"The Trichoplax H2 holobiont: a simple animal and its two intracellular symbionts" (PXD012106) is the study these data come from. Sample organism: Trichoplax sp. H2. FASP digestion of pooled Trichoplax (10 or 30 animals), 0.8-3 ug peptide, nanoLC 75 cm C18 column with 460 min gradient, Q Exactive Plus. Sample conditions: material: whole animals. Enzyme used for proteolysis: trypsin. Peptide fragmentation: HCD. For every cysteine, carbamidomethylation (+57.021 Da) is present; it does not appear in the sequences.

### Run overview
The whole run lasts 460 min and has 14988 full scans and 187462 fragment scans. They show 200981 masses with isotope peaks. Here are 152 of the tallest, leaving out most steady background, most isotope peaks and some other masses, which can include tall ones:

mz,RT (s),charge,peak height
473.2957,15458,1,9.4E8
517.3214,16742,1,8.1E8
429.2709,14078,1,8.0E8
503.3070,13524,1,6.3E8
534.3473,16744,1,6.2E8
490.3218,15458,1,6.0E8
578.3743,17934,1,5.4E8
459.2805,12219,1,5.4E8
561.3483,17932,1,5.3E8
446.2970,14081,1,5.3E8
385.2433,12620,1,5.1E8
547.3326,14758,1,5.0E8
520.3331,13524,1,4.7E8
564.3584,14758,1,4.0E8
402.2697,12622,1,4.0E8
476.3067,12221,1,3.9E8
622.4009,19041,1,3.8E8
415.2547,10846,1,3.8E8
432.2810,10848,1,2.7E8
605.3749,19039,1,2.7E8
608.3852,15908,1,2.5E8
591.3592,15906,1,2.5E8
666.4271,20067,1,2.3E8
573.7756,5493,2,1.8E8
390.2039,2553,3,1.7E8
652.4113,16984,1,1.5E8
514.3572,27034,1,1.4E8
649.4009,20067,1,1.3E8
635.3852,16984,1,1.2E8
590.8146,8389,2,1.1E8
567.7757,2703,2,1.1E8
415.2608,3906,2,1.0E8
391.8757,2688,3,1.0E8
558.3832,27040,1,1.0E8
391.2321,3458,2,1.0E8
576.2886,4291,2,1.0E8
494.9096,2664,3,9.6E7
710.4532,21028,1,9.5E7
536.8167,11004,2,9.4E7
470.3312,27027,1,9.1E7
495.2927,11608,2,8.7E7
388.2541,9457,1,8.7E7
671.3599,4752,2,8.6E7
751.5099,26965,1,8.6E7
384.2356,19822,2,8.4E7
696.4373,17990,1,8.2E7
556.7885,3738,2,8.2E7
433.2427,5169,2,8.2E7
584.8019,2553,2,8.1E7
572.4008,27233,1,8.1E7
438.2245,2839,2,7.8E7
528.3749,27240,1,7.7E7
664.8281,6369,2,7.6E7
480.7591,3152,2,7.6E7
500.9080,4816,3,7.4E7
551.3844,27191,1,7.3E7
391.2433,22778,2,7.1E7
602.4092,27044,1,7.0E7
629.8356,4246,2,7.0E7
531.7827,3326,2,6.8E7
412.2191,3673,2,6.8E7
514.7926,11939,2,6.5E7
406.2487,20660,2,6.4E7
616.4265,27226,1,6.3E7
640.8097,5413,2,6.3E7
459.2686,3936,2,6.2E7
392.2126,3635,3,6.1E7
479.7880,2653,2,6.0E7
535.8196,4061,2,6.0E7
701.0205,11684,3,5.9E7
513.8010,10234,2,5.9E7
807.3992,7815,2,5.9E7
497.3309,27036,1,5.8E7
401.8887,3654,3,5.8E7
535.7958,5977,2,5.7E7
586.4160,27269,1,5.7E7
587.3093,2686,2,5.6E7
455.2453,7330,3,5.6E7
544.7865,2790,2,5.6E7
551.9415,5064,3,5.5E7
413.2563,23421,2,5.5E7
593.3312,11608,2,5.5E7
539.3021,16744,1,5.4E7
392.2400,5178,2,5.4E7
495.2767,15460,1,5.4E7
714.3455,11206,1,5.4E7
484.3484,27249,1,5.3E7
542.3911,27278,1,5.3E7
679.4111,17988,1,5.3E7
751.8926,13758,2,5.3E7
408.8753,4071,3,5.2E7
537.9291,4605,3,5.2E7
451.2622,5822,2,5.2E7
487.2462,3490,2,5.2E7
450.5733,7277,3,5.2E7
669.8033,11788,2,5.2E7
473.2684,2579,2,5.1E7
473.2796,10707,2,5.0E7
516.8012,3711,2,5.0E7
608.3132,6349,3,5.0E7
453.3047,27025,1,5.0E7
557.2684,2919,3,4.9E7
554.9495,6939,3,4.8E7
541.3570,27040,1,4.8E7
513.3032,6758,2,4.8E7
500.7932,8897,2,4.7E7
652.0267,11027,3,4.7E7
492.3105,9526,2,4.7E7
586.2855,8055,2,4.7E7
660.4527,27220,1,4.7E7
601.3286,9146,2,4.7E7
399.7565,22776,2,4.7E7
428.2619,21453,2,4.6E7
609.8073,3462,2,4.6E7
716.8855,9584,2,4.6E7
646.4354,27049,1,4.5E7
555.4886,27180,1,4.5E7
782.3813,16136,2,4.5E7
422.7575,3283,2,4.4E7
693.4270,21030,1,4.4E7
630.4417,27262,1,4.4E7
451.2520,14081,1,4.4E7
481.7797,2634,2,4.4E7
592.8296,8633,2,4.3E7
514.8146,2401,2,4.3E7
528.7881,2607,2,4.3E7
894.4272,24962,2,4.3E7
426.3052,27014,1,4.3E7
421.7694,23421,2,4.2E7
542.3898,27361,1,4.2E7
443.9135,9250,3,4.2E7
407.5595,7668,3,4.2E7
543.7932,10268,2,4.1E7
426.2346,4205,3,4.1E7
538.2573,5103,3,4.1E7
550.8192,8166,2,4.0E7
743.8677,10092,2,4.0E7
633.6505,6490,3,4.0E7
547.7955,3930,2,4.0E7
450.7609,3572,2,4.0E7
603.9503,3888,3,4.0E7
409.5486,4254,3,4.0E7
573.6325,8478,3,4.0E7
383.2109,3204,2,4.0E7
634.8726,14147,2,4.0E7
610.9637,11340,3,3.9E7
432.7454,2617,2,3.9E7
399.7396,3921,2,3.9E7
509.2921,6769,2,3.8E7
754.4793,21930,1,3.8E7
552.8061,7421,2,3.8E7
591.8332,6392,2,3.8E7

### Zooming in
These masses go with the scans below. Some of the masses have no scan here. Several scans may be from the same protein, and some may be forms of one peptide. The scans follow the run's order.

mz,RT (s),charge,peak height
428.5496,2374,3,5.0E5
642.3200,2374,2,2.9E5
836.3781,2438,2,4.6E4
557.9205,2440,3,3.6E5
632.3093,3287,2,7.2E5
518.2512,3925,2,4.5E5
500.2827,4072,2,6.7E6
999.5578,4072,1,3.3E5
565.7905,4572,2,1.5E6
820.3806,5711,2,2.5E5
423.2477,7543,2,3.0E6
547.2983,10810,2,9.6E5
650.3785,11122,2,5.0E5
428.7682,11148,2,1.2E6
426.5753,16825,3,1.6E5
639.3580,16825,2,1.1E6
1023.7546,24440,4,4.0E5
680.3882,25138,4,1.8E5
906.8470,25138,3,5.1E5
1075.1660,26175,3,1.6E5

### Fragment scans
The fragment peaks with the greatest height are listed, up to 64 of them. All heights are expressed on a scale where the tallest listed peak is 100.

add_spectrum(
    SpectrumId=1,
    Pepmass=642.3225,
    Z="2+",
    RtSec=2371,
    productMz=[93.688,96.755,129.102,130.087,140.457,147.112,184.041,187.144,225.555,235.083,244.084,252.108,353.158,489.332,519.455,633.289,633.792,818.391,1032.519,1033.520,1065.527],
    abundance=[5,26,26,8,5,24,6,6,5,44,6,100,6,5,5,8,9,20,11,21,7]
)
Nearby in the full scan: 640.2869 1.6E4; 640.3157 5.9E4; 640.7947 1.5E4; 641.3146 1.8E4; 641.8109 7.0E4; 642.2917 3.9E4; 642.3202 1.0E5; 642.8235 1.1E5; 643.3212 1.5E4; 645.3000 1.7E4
Proposed peptides:
- NHTISNNNIEK (0.90)
From: Dynamin-like GTPase OPA1, mitochondrial (TRIADDRAFT_27324, B3RZ80, Trichoplax adhaerens)
Interpreted peaks: {"147.11": "y1 +K", "818.39": "y7", "1032.52": "y9 +TI", "252.11": "b2 +NH", "353.16": "b3 +T", "129.10": "y1-H2O", "130.09": "y1-NH3", "235.08": "b2-NH3"}

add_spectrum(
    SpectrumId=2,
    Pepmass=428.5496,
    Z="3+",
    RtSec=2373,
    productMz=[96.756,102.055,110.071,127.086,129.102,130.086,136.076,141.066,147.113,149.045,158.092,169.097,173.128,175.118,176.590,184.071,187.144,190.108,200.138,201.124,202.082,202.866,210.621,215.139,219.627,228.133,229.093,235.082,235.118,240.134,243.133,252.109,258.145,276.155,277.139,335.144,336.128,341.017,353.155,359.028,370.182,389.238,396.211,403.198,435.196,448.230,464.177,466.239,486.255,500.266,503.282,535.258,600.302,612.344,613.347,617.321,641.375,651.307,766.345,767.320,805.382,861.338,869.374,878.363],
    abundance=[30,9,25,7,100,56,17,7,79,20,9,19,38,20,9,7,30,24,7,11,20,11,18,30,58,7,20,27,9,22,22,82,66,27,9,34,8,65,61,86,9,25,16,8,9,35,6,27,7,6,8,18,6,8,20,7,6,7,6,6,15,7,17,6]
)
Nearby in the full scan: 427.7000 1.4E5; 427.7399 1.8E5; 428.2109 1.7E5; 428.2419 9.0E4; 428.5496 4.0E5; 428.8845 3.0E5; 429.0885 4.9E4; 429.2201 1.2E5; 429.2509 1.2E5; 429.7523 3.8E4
The same neutral mass as scan 1, in a different charge state and at about the same time. Recurring here: that scan's b2, b3 and y1.
Proposed peptides:
- NHTISNNNIEK (0.99)
From: Dynamin-like GTPase OPA1, mitochondrial (TRIADDRAFT_27324, B3RZ80, Trichoplax adhaerens)
Interpreted peaks: {"147.11": "y1 +K", "276.16": "y2 +E", "389.24": "y3 +I", "503.28": "y4 +N", "617.32": "y5 +N", "252.11": "b2 +NH", "353.16": "b3 +T", "466.24": "b4 +I", "277.14": "b5 2+ +S", "129.10": "y1-H2O", "130.09": "y1-NH3", "258.15": "y2-H2O", "486.26": "y4-NH3", "600.30": "y5-NH3", "235.08": "b2-NH3", "335.14": "b3-H2O", "336.13": "b3-NH3", "448.23": "b4-H2O", "535.26": "b5-H2O", "878.36": "b8-NH3", "173.13": "IS-CO internal", "184.07": "SN-H2O internal", "187.14": "TI-CO internal", "200.14": "NI-CO internal", "201.12": "IS internal", "202.08": "SN internal", "215.14": "TI internal", "228.13": "NI internal", "229.09": "NN internal", "243.13": "IE internal", "102.06": "Imm-E", "110.07": "Imm-H"}

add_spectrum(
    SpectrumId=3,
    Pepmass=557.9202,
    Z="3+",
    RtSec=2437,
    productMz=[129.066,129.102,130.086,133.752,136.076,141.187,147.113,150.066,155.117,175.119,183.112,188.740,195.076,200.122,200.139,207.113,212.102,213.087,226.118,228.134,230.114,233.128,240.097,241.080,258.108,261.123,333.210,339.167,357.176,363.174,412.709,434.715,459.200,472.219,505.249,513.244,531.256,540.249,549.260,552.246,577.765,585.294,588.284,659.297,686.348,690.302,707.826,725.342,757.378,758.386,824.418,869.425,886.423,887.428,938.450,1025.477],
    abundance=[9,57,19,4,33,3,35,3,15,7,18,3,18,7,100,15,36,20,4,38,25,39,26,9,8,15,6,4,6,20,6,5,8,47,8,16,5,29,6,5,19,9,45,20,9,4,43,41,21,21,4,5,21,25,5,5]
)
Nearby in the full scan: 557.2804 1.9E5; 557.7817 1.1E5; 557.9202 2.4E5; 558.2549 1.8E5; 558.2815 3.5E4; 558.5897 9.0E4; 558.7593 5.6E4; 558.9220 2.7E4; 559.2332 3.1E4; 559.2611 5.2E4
Proposed peptides:
- QEPYESNVHGNQNR (0.99)
From: Protein transport protein sec16 (TRIADDRAFT_53450, B3RP94, Trichoplax adhaerens)
Interpreted peaks: {"175.12": "y1 +R", "531.26": "y4 +NQN", "588.28": "y5 +G", "725.34": "y6 +H", "363.17": "y6 2+", "824.42": "y7 +V", "412.71": "y7 2+", "938.45": "y8 +N", "1025.48": "y9 +S", "513.24": "y9 2+", "577.77": "y10 2+ +E", "659.30": "y11 2+ +Y", "707.83": "y12 2+ +P", "472.22": "y12 3+", "258.11": "b2 +QE", "240.10": "b2-H2O", "241.08": "b2-NH3", "230.11": "a2", "552.25": "p-NH3 3+", "690.30": "PYESNV internal", "136.08": "Imm-Y"}

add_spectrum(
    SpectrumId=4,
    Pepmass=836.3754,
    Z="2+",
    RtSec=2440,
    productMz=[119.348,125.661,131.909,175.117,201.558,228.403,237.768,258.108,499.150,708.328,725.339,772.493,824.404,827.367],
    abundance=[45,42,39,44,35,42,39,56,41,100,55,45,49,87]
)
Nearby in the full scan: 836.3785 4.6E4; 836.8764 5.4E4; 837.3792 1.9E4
The same neutral mass as scan 3, in a different charge state and at about the same time. The peaks in common include scan 3's b2, y1, y6 and y7.
Proposed peptides:
- QEPYESNVHGNQNR (0.90)
From: Protein transport protein sec16 (TRIADDRAFT_53450, B3RP94, Trichoplax adhaerens)
Interpreted peaks: {"175.12": "y1 +R", "725.34": "y6", "824.40": "y7 +V", "258.11": "b2 +QE", "708.33": "y6-NH3", "827.37": "p-H2O 2+"}

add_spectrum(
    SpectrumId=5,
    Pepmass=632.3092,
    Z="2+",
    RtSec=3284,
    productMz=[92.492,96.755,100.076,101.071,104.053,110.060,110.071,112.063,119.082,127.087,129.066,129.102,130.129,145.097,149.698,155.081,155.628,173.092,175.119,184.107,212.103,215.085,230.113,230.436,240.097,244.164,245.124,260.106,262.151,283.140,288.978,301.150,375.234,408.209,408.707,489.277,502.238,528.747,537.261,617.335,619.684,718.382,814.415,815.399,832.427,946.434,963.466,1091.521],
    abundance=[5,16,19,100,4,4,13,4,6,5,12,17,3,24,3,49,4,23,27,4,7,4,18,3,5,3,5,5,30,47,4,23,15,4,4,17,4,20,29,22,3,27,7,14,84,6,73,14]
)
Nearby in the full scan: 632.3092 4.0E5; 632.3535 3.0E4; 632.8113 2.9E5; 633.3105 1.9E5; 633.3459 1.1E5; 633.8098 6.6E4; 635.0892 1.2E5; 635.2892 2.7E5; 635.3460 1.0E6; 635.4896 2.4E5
Proposed peptides:
- ATQMNTQNLSR (0.99)
From: Dynamin-like GTPase OPA1, mitochondrial (TRIADDRAFT_27324, B3RZ80, Trichoplax adhaerens)
Interpreted peaks: {"175.12": "y1 +R", "262.15": "y2 +S", "375.23": "y3 +L", "489.28": "y4 +N", "617.34": "y5 +Q", "718.38": "y6 +T", "832.43": "y7 +N", "963.47": "y8 +M", "1091.52": "y9 +Q", "173.09": "b2 +AT", "301.15": "b3 +Q", "245.12": "y2-NH3", "814.42": "y7-H2O", "815.40": "y7-NH3", "946.43": "y8-NH3", "537.26": "y9-H2O 2+", "155.08": "b2-H2O", "283.14": "b3-H2O", "145.10": "a2", "212.10": "TQ-H2O internal", "230.11": "TQ internal", "260.11": "QM internal", "101.07": "Imm-Q", "104.05": "Imm-M"}

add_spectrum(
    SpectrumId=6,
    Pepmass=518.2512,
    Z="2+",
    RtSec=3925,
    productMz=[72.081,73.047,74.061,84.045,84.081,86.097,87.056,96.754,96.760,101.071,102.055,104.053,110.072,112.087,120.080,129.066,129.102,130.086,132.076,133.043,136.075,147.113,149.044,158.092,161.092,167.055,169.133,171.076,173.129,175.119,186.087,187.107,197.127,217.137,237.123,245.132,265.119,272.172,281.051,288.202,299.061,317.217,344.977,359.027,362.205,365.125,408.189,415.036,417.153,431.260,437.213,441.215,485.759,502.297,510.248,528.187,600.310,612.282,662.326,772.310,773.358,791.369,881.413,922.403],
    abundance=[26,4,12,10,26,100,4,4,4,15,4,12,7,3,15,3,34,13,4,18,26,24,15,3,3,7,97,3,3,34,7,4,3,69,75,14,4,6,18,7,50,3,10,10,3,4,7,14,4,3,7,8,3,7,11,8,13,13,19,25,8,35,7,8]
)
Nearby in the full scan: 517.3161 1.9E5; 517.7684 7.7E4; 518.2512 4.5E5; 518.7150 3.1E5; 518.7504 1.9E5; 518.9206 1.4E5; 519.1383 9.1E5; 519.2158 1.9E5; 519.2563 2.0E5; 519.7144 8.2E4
Proposed peptides:
- LMECANAVK (0.99)
From: Glyoxylate reductase/hydroxypyruvate reductase (TRIADDRAFT_63420, B3SAF7, Trichoplax adhaerens)
Interpreted peaks: {"147.11": "y1 +K", "317.22": "y3 +AV", "431.26": "y4 +N", "502.30": "y5 +A", "662.33": "y6 +C", "791.37": "y7 +E", "922.40": "y8 +M", "245.13": "b2 +LM", "129.10": "y1-H2O", "130.09": "y1-NH3", "773.36": "y7-H2O", "772.31": "b7-H2O", "217.14": "a2", "417.15": "CANA internal", "72.08": "Imm-V", "84.05": "Imm-E-H2O", "84.08": "Imm-K-NH3", "86.10": "Imm-L/I", "87.06": "Imm-N", "102.06": "Imm-E", "104.05": "Imm-M", "133.04": "Imm-C(cam)"}

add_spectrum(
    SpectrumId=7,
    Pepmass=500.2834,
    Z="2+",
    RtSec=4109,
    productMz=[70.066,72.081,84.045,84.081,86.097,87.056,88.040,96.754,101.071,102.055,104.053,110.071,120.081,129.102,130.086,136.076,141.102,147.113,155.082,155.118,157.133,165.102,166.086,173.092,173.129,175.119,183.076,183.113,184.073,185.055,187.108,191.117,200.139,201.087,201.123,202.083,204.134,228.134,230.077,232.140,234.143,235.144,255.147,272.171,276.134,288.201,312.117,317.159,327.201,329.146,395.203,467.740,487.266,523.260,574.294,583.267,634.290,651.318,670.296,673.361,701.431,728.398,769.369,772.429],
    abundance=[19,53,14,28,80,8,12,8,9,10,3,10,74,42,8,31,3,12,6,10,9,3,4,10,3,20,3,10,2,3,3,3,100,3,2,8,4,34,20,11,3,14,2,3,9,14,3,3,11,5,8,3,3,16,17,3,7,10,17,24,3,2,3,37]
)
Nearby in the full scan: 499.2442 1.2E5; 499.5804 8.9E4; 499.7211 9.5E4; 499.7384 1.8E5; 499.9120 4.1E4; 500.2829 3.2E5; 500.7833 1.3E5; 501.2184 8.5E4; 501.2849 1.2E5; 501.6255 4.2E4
Proposed peptides:
- NIVVSNTPR (0.99)
From: Glyoxylate reductase/hydroxypyruvate reductase (TRIADDRAFT_63420, B3SAF7, Trichoplax adhaerens)
Interpreted peaks: {"175.12": "y1 +R", "272.17": "y2 +P", "487.27": "y4 +NT", "574.29": "y5 +S", "673.36": "y6 +V", "772.43": "y7 +V", "228.13": "b2 +NI", "327.20": "b3 +V", "728.40": "b7", "255.15": "y2-NH3", "87.06": "a1", "200.14": "a2", "184.07": "SN-H2O internal", "187.11": "VS internal", "202.08": "SN internal", "70.07": "Imm-P", "72.08": "Imm-V", "86.10": "Imm-L/I"}

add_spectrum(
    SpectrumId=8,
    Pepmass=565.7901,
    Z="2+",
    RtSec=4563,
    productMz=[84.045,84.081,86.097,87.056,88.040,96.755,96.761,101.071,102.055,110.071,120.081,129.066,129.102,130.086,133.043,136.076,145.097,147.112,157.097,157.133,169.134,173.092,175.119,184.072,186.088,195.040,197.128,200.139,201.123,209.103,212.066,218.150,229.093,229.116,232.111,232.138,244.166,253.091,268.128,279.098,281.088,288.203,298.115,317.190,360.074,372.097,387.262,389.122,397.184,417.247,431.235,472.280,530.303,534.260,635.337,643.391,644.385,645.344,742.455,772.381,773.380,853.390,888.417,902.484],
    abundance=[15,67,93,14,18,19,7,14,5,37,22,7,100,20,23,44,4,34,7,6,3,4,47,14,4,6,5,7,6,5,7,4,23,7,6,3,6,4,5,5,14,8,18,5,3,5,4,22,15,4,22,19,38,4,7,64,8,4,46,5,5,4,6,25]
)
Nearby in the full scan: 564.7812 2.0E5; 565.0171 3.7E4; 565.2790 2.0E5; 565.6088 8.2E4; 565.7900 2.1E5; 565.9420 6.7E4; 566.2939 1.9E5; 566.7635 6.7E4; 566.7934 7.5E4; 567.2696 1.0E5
Proposed peptides:
- NNCVLVNAAR (0.99)
From: Glyoxylate reductase/hydroxypyruvate reductase (TRIADDRAFT_63420, B3SAF7, Trichoplax adhaerens)
Interpreted peaks: {"175.12": "y1 +R", "317.19": "y3 +AA", "431.24": "y4 +N", "530.30": "y5 +V", "643.39": "y6 +L", "742.46": "y7 +V", "902.48": "y8 +C", "229.09": "b2 +NN", "389.12": "b3 +C", "212.07": "b2-NH3", "372.10": "b3-NH3", "87.06": "a1", "86.10": "Imm-L/I", "133.04": "Imm-C(cam)"}

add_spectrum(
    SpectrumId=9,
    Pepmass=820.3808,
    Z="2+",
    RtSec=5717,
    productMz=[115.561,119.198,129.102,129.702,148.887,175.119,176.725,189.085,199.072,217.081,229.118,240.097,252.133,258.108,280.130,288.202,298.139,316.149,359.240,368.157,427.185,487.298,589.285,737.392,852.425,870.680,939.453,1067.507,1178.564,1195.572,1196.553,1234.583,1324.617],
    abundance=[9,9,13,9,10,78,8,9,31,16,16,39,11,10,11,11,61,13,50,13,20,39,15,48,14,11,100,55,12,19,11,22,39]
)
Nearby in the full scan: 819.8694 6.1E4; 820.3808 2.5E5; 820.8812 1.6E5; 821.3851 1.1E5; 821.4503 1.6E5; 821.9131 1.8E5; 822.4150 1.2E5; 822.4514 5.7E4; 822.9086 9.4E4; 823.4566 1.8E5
Proposed peptides:
- ESVEQQSDSYQAIR (0.99)
From: Dynamin-like GTPase OPA1, mitochondrial (TRIADDRAFT_27324, B3RZ80, Trichoplax adhaerens)
Interpreted peaks: {"175.12": "y1 +R", "288.20": "y2 +I", "359.24": "y3 +A", "487.30": "y4 +Q", "737.39": "y6 +SY", "852.43": "y7 +D", "939.45": "y8 +S", "1067.51": "y9 +Q", "1195.57": "y10 +Q", "1324.62": "y11 +E", "217.08": "b2 +ES", "316.15": "b3 +V", "589.29": "y10-H2O 2+", "199.07": "b2-H2O", "298.14": "b3-H2O", "427.19": "b4-H2O", "189.09": "a2", "229.12": "VE internal", "240.10": "EQ-H2O internal", "258.11": "EQ internal"}

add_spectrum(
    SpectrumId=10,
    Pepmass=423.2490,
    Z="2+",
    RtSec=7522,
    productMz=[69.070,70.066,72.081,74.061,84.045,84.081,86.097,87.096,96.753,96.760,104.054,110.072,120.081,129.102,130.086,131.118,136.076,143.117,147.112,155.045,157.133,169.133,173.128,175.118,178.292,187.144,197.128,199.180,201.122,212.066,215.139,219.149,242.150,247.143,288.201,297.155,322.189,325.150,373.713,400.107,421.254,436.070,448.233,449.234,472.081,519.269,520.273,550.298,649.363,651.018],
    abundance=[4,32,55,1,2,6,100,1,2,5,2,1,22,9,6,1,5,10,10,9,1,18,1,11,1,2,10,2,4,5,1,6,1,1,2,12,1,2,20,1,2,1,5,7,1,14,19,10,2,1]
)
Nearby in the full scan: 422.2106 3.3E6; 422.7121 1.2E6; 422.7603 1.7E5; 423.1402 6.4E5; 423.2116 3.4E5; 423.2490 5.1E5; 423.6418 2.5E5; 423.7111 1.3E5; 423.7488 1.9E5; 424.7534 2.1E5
Proposed peptides:
- VPVEVFR (0.99)
From: Uncharacterized protein (TRIADDRAFT_52896, B3RMR5, Trichoplax adhaerens)
Interpreted peaks: {"175.12": "y1 +R", "322.19": "y2 +F", "421.25": "y3 +V", "550.30": "y4 +E", "649.36": "y5 +V", "373.71": "y6 2+ +P", "197.13": "b2 +VP", "169.13": "a2", "219.15": "VF-CO internal", "247.14": "VF internal", "70.07": "Imm-P", "72.08": "Imm-V", "84.05": "Imm-E-H2O", "120.08": "Imm-F"}

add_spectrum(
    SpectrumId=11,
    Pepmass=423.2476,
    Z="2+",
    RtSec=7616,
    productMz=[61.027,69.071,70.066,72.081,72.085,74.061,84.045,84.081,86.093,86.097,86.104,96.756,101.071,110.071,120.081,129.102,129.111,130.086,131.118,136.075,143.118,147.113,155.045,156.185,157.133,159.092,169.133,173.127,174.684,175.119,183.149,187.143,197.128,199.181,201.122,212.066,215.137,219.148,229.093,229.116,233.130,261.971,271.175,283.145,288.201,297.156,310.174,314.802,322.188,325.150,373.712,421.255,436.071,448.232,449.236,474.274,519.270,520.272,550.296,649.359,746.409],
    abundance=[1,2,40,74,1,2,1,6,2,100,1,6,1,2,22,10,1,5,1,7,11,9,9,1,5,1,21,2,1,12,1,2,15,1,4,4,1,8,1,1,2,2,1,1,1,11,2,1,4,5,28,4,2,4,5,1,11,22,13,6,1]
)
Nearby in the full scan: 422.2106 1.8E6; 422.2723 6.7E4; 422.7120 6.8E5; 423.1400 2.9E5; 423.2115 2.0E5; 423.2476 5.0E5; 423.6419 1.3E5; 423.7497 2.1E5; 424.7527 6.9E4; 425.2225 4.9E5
The same precursor as scan 10, but 2 min later. Recurring here: scan 10's b2, y1, y2, y3, y4, y5 and y6 2+.
Proposed peptides:
- VPVEVFR (0.99)
From: Uncharacterized protein (TRIADDRAFT_52896, B3RMR5, Trichoplax adhaerens)
Interpreted peaks: {"175.12": "y1 +R", "322.19": "y2 +F", "421.26": "y3 +V", "550.30": "y4 +E", "649.36": "y5 +V", "373.71": "y6 2+ +P", "197.13": "b2 +VP", "169.13": "a2", "201.12": "VE-CO internal", "229.12": "VE internal", "70.07": "Imm-P", "72.08": "Imm-V", "84.05": "Imm-E-H2O", "120.08": "Imm-F"}

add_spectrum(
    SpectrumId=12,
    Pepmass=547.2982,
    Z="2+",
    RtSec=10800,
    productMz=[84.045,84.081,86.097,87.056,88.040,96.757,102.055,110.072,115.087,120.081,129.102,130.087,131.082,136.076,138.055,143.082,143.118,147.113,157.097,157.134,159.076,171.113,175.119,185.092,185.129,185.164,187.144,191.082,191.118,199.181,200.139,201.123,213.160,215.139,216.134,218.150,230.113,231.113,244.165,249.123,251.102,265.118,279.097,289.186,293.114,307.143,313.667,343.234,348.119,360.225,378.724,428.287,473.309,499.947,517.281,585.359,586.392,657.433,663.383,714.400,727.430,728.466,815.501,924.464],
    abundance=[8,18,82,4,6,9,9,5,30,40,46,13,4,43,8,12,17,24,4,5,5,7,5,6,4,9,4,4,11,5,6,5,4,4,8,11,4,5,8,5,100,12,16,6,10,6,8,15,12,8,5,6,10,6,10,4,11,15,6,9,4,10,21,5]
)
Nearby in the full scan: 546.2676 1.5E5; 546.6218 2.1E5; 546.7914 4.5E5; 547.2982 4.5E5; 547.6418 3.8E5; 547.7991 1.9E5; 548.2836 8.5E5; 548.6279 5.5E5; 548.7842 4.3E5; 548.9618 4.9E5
Proposed peptides:
- DYSAAIIAAAK (0.99)
From: Uncharacterized protein (TRIADDRAFT_52896, B3RMR5, Trichoplax adhaerens)
Interpreted peaks: {"147.11": "y1 +K", "218.15": "y2 +A", "289.19": "y3 +A", "360.23": "y4 +A", "473.31": "y5 +I", "586.39": "y6 +I", "657.43": "y7 +A", "728.47": "y8 +A", "815.50": "y9 +S", "279.10": "b2 +DY", "129.10": "y1-H2O", "130.09": "y1-NH3", "200.14": "y2-H2O", "201.12": "y2-NH3", "348.12": "b3-H2O", "88.04": "a1", "251.10": "a2", "115.09": "AA-CO internal", "131.08": "SA-CO internal", "143.08": "AA internal", "157.13": "AI-CO internal", "159.08": "SA internal", "185.13": "AI internal", "230.11": "SAA internal", "84.08": "Imm-K-NH3", "86.10": "Imm-L/I", "136.08": "Imm-Y"}

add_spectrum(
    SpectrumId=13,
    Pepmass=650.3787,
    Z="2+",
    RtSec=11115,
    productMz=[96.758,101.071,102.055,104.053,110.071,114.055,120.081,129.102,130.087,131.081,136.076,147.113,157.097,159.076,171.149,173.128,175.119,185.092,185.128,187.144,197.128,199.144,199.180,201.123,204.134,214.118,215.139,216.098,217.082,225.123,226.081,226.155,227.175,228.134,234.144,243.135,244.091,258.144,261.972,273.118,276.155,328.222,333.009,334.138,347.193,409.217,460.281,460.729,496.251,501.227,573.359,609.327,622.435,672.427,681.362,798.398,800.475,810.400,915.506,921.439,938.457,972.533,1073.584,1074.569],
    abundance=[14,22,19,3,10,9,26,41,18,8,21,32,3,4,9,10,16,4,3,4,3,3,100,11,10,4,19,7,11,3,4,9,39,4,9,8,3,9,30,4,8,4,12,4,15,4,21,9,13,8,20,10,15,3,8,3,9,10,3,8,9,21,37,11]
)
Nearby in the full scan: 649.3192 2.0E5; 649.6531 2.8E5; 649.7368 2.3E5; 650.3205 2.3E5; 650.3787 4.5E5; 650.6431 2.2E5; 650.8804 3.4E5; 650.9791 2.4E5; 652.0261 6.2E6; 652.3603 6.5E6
Proposed peptides:
- LLTGDQVILAEK (0.99)
From: Dynamin-like GTPase OPA1, mitochondrial (TRIADDRAFT_27324, B3RZ80, Trichoplax adhaerens)
Interpreted peaks: {"147.11": "y1 +K", "276.16": "y2 +E", "347.19": "y3 +A", "460.28": "y4 +L", "573.36": "y5 +I", "672.43": "y6 +V", "800.48": "y7 +Q", "915.51": "y8 +D", "972.53": "y9 +G", "1073.58": "y10 +T", "227.18": "b2 +LL", "328.22": "b3 +T", "129.10": "y1-H2O", "130.09": "y1-NH3", "258.14": "y2-H2O", "199.18": "a2", "131.08": "TG-CO internal", "159.08": "TG internal", "185.13": "LA internal", "187.14": "LT-CO internal", "197.13": "LT-H2O internal", "215.14": "LT internal", "216.10": "DQ-CO internal", "228.13": "QV internal", "244.09": "DQ internal", "101.07": "Imm-Q", "102.06": "Imm-E"}

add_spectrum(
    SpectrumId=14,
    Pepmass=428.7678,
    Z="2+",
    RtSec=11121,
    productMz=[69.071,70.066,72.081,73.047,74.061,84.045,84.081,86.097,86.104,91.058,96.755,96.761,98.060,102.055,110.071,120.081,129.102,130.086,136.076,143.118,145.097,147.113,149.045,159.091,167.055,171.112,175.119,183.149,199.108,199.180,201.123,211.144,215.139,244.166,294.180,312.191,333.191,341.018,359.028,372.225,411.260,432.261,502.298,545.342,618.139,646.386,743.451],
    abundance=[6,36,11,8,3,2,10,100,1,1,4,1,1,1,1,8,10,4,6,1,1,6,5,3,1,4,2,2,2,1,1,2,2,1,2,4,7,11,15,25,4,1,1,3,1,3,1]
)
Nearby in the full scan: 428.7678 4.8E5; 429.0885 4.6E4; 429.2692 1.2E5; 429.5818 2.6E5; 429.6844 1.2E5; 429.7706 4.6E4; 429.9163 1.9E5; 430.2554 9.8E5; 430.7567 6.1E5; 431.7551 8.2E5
Proposed peptides:
- IPTLVWK (0.99)
From: Uncharacterized protein (TRIADDRAFT_52896, B3RMR5, Trichoplax adhaerens)
Interpreted peaks: {"147.11": "y1 +K", "333.19": "y2 +W", "432.26": "y3 +V", "545.34": "y4 +L", "646.39": "y5 +T", "743.45": "y6 +P", "372.23": "y6 2+", "211.14": "b2 +IP", "312.19": "b3 +T", "129.10": "y1-H2O", "130.09": "y1-NH3", "294.18": "b3-H2O", "183.15": "a2", "171.11": "PT-CO internal", "199.11": "PT internal", "215.14": "TL internal", "411.26": "PTLV internal", "70.07": "Imm-P", "72.08": "Imm-V", "74.06": "Imm-T", "84.08": "Imm-K-NH3", "86.10": "Imm-L/I", "159.09": "Imm-W"}

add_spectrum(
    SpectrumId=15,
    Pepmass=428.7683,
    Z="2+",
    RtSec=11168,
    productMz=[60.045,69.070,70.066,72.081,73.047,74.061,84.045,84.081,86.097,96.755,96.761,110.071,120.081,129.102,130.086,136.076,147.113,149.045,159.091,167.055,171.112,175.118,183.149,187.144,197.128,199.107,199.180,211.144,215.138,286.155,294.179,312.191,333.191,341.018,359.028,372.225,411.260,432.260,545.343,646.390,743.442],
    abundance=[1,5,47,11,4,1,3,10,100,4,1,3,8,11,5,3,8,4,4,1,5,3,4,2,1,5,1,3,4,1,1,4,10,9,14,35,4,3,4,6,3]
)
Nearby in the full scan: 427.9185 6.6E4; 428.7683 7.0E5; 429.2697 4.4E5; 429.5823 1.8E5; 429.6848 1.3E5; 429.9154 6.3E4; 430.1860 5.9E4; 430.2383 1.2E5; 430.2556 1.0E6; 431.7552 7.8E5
Same precursor as scan 14. Recurring here: scan 14's b3, y1, y2, y3, y4, y5, y6 and y6 2+.
Proposed peptides:
- IPTLVWK (0.99)
From: Uncharacterized protein (TRIADDRAFT_52896, B3RMR5, Trichoplax adhaerens)
Interpreted peaks: {"147.11": "y1 +K", "333.19": "y2 +W", "432.26": "y3 +V", "545.34": "y4 +L", "646.39": "y5 +T", "743.44": "y6 +P", "372.23": "y6 2+", "211.14": "b2 +IP", "312.19": "b3 +T", "129.10": "y1-H2O", "130.09": "y1-NH3", "294.18": "b3-H2O", "183.15": "a2", "171.11": "PT-CO internal", "187.14": "TL-CO internal", "197.13": "TL-H2O internal", "199.11": "PT internal", "215.14": "TL internal", "286.16": "VW internal", "411.26": "PTLV internal", "70.07": "Imm-P", "72.08": "Imm-V", "74.06": "Imm-T", "84.08": "Imm-K-NH3", "86.10": "Imm-L/I", "159.09": "Imm-W"}

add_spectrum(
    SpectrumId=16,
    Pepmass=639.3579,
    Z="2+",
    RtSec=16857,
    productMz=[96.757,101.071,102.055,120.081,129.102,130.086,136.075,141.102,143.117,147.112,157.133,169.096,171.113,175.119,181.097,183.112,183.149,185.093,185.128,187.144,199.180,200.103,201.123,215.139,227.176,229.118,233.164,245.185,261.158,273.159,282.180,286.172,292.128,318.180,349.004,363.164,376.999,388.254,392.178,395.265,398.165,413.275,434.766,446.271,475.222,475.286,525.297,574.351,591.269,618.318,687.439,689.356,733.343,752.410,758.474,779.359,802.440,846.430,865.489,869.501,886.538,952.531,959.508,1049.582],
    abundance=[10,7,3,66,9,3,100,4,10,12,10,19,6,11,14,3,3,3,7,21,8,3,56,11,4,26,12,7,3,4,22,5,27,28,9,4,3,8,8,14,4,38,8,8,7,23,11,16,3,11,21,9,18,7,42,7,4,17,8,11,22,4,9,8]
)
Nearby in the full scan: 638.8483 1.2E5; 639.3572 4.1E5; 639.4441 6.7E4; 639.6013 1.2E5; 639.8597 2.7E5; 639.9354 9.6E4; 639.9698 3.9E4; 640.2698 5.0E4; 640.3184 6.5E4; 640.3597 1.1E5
Proposed peptides:
- DLYQALVSGAIK (0.99)
From: Glyoxylate reductase/hydroxypyruvate reductase (TRIADDRAFT_63420, B3SAF7, Trichoplax adhaerens)
Interpreted peaks: {"147.11": "y1 +K", "388.25": "y4 +GAI", "475.29": "y5 +S", "574.35": "y6 +V", "687.44": "y7 +L", "758.47": "y8 +A", "886.54": "y9 +Q", "1049.58": "y10 +Y", "525.30": "y10 2+", "229.12": "b2 +DL", "392.18": "b3 +Y", "591.27": "b5 +QA", "129.10": "y1-H2O", "130.09": "y1-NH3", "869.50": "y9-NH3", "434.77": "y9-H2O 2+", "201.12": "a2", "157.13": "AL-CO internal", "185.13": "AL internal", "200.10": "QA internal", "292.13": "YQ internal", "363.16": "YQA internal", "101.07": "Imm-Q", "136.08": "Imm-Y"}

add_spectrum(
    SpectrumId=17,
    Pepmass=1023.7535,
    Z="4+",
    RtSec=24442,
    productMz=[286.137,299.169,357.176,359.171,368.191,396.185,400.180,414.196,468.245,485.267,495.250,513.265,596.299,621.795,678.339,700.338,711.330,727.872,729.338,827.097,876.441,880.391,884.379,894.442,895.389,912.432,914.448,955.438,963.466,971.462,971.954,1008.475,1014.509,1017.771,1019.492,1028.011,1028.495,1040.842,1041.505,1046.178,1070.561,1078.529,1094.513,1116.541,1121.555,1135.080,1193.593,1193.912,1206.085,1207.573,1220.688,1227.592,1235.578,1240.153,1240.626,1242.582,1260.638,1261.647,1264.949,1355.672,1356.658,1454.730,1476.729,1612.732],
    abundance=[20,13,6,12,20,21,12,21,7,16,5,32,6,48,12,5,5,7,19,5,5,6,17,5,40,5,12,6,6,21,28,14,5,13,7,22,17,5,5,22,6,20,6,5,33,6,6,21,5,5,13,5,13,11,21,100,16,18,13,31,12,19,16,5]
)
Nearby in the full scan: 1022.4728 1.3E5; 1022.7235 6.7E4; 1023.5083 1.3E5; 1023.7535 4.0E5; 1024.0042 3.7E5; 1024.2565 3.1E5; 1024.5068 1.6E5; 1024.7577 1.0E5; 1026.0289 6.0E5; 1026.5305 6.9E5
Proposed peptides:
- GAGLDVTDPEPMAKDDPLLTLNNCVVLPHIGSNTMETR isolated at M+1 (0.90)
From: Glyoxylate reductase/hydroxypyruvate reductase (TRIADDRAFT_63420, B3SAF7, Trichoplax adhaerens)
Interpreted peaks: {"895.39": "y8", "1008.48": "y9 +I", "1242.58": "y11 +PH", "621.80": "y11 2+", "1355.67": "y12 +L", "678.34": "y12 2+", "1454.73": "y13 +V", "727.87": "y13 2+", "914.45": "y16 2+ +NCV", "971.46": "y17 2+ +N", "1028.01": "y18 2+ +L", "1078.53": "y19 2+ +T", "1135.08": "y20 2+ +L", "1240.15": "y22 2+ +PL", "827.10": "y22 3+", "1046.18": "y28 3+", "1121.56": "y30 3+ +PE", "1193.59": "y32 3+ +TD", "1264.95": "y34 3+ +DV", "299.17": "b4", "414.20": "b5 +D", "513.27": "b6 +V", "729.34": "b8 +TD", "955.44": "b10 +PE", "1612.73": "b16", "1028.50": "b29 3+", "1019.49": "y18-NH3 2+", "396.19": "b5-H2O", "495.25": "b6-H2O", "596.30": "b7-H2O", "711.33": "b8-H2O", "286.14": "GLD internal", "357.18": "AGLD internal", "359.17": "CVV internal"}

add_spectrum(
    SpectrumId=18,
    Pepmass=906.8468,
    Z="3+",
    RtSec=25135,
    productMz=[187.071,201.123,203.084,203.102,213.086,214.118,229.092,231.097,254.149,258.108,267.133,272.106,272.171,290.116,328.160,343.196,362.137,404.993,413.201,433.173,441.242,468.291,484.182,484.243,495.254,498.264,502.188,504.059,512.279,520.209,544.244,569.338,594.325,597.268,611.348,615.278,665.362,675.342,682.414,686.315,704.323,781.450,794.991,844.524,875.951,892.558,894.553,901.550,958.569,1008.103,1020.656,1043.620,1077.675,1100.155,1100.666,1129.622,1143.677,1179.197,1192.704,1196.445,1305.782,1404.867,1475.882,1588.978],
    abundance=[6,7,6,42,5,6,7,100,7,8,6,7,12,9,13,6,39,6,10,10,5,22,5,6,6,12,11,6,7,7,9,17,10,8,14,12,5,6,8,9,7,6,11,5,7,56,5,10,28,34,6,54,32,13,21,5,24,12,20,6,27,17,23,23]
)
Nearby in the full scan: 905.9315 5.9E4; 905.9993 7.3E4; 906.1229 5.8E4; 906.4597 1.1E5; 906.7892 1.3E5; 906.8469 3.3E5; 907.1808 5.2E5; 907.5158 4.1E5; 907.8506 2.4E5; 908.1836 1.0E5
Proposed peptides:
- TEMASLAVNNVLAVLDGKPLLTPVPR (0.99)
From: Glyoxylate reductase/hydroxypyruvate reductase (TRIADDRAFT_63420, B3SAF7, Trichoplax adhaerens)
Interpreted peaks: {"272.17": "y2 +PR", "468.29": "y4 +PV", "569.34": "y5 +T", "892.56": "y8 +PLL", "1020.66": "y9 +K", "1077.68": "y10 +G", "1192.70": "y11 +D", "1305.78": "y12 +L", "1404.87": "y13 +V", "1475.88": "y14 +A", "1588.98": "y15 +L", "794.99": "y15 2+", "844.52": "y16 2+ +V", "901.55": "y17 2+ +N", "958.57": "y18 2+ +N", "1008.10": "y19 2+ +V", "1043.62": "y20 2+ +A", "1100.16": "y21 2+ +L", "1143.68": "y22 2+ +S", "1179.20": "y23 2+ +A", "231.10": "b2 +TE", "362.14": "b3 +M", "433.17": "b4 +A", "520.21": "b5 +S", "704.32": "b7 +LA", "213.09": "b2-H2O", "615.28": "b6-H2O", "686.32": "b7-H2O", "203.10": "a2", "201.12": "SL internal", "203.08": "MA internal", "214.12": "VN internal", "229.09": "NN internal", "272.11": "MAS-H2O internal", "290.12": "MAS internal", "328.16": "VNN internal", "343.20": "ASLA internal", "441.24": "NNVL internal", "1100.67": "y21 2+ isotope"}

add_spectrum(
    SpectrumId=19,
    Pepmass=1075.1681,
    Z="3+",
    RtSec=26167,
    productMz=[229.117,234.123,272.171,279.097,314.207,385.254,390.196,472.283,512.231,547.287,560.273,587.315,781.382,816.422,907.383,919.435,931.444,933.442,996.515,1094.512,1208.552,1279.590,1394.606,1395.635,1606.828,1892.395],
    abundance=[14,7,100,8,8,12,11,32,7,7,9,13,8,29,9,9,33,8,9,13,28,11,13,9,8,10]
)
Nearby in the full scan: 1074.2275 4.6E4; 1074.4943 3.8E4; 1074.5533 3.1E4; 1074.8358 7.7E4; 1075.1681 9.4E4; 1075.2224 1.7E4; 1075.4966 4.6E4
Proposed peptides:
- SLIDMYSDVLDLLADYDANYDTQDSLPR isolated at M+2 (0.90)
From: Dynamin-like GTPase OPA1, mitochondrial (TRIADDRAFT_27324, B3RZ80, Trichoplax adhaerens)
Interpreted peaks: {"272.17": "y2 +PR", "385.25": "y3 +L", "472.28": "y4 +S", "587.32": "y5 +D", "816.42": "y7 +TQ", "931.44": "y8 +D", "1094.51": "y9 +Y", "1208.55": "y10 +N", "1279.59": "y11 +A", "1394.61": "y12 +D", "314.21": "b3 +SLI", "560.27": "b5 +DM", "907.38": "b8-H2O", "229.12": "ID internal", "279.10": "DY internal"}

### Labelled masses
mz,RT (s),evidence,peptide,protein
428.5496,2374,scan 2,NHTISNNNIEK,"Dynamin-like GTPase OPA1, mitochondrial (B3RZ80)"
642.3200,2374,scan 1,NHTISNNNIEK,"Dynamin-like GTPase OPA1, mitochondrial (B3RZ80)"
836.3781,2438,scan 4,QEPYESNVHGNQNR,Protein transport protein sec16 (B3RP94)
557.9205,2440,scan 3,QEPYESNVHGNQNR,Protein transport protein sec16 (B3RP94)
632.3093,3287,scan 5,ATQMNTQNLSR,"Dynamin-like GTPase OPA1, mitochondrial (B3RZ80)"
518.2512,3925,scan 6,LMECANAVK,Glyoxylate reductase/hydroxypyruvate reductase (B3SAF7)
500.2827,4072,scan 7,NIVVSNTPR,Glyoxylate reductase/hydroxypyruvate reductase (B3SAF7)
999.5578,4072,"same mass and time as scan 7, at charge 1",NIVVSNTPR,Glyoxylate reductase/hydroxypyruvate reductase (B3SAF7)
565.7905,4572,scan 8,NNCVLVNAAR,Glyoxylate reductase/hydroxypyruvate reductase (B3SAF7)
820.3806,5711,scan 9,ESVEQQSDSYQAIR,"Dynamin-like GTPase OPA1, mitochondrial (B3RZ80)"
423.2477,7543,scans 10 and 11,VPVEVFR,Uncharacterized protein (B3RMR5)
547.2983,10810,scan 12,DYSAAIIAAAK,Uncharacterized protein (B3RMR5)
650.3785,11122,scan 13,LLTGDQVILAEK,"Dynamin-like GTPase OPA1, mitochondrial (B3RZ80)"
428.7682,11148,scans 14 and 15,IPTLVWK,Uncharacterized protein (B3RMR5)
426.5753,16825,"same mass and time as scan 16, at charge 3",DLYQALVSGAIK,Glyoxylate reductase/hydroxypyruvate reductase (B3SAF7)
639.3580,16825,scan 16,DLYQALVSGAIK,Glyoxylate reductase/hydroxypyruvate reductase (B3SAF7)
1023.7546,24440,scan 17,GAGLDVTDPEPMAKDDPLLTLNNCVVLPHIGSNTMETR isolated at M+1,Glyoxylate reductase/hydroxypyruvate reductase (B3SAF7)
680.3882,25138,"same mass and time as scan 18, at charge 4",TEMASLAVNNVLAVLDGKPLLTPVPR,Glyoxylate reductase/hydroxypyruvate reductase (B3SAF7)
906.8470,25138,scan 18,TEMASLAVNNVLAVLDGKPLLTPVPR,Glyoxylate reductase/hydroxypyruvate reductase (B3SAF7)
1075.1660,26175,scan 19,SLIDMYSDVLDLLADYDANYDTQDSLPR isolated at M+2,"Dynamin-like GTPase OPA1, mitochondrial (B3RZ80)"

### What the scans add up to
- Scans 1, 2, 5, 9, 13 and 19: 5 peptides of Dynamin-like GTPase OPA1, mitochondrial (TRIADDRAFT_27324, B3RZ80, Trichoplax adhaerens). These scans cover residues 62-89, 335-345, 357-370, 518-528 and 732-743 of its 766 residues.
- Scans 6, 7, 8, 16, 17 and 18: 6 peptides of Glyoxylate reductase/hydroxypyruvate reductase (TRIADDRAFT_63420, B3SAF7, Trichoplax adhaerens). These scans cover residues 102-110, 131-139, 232-241 and 249-324 of its 324 residues.
- Scans 10, 11, 12, 14 and 15: 3 peptides of Uncharacterized protein (TRIADDRAFT_52896, B3RMR5, Trichoplax adhaerens). These scans cover residues 105-111, 174-184 and 218-224 of its 232 residues.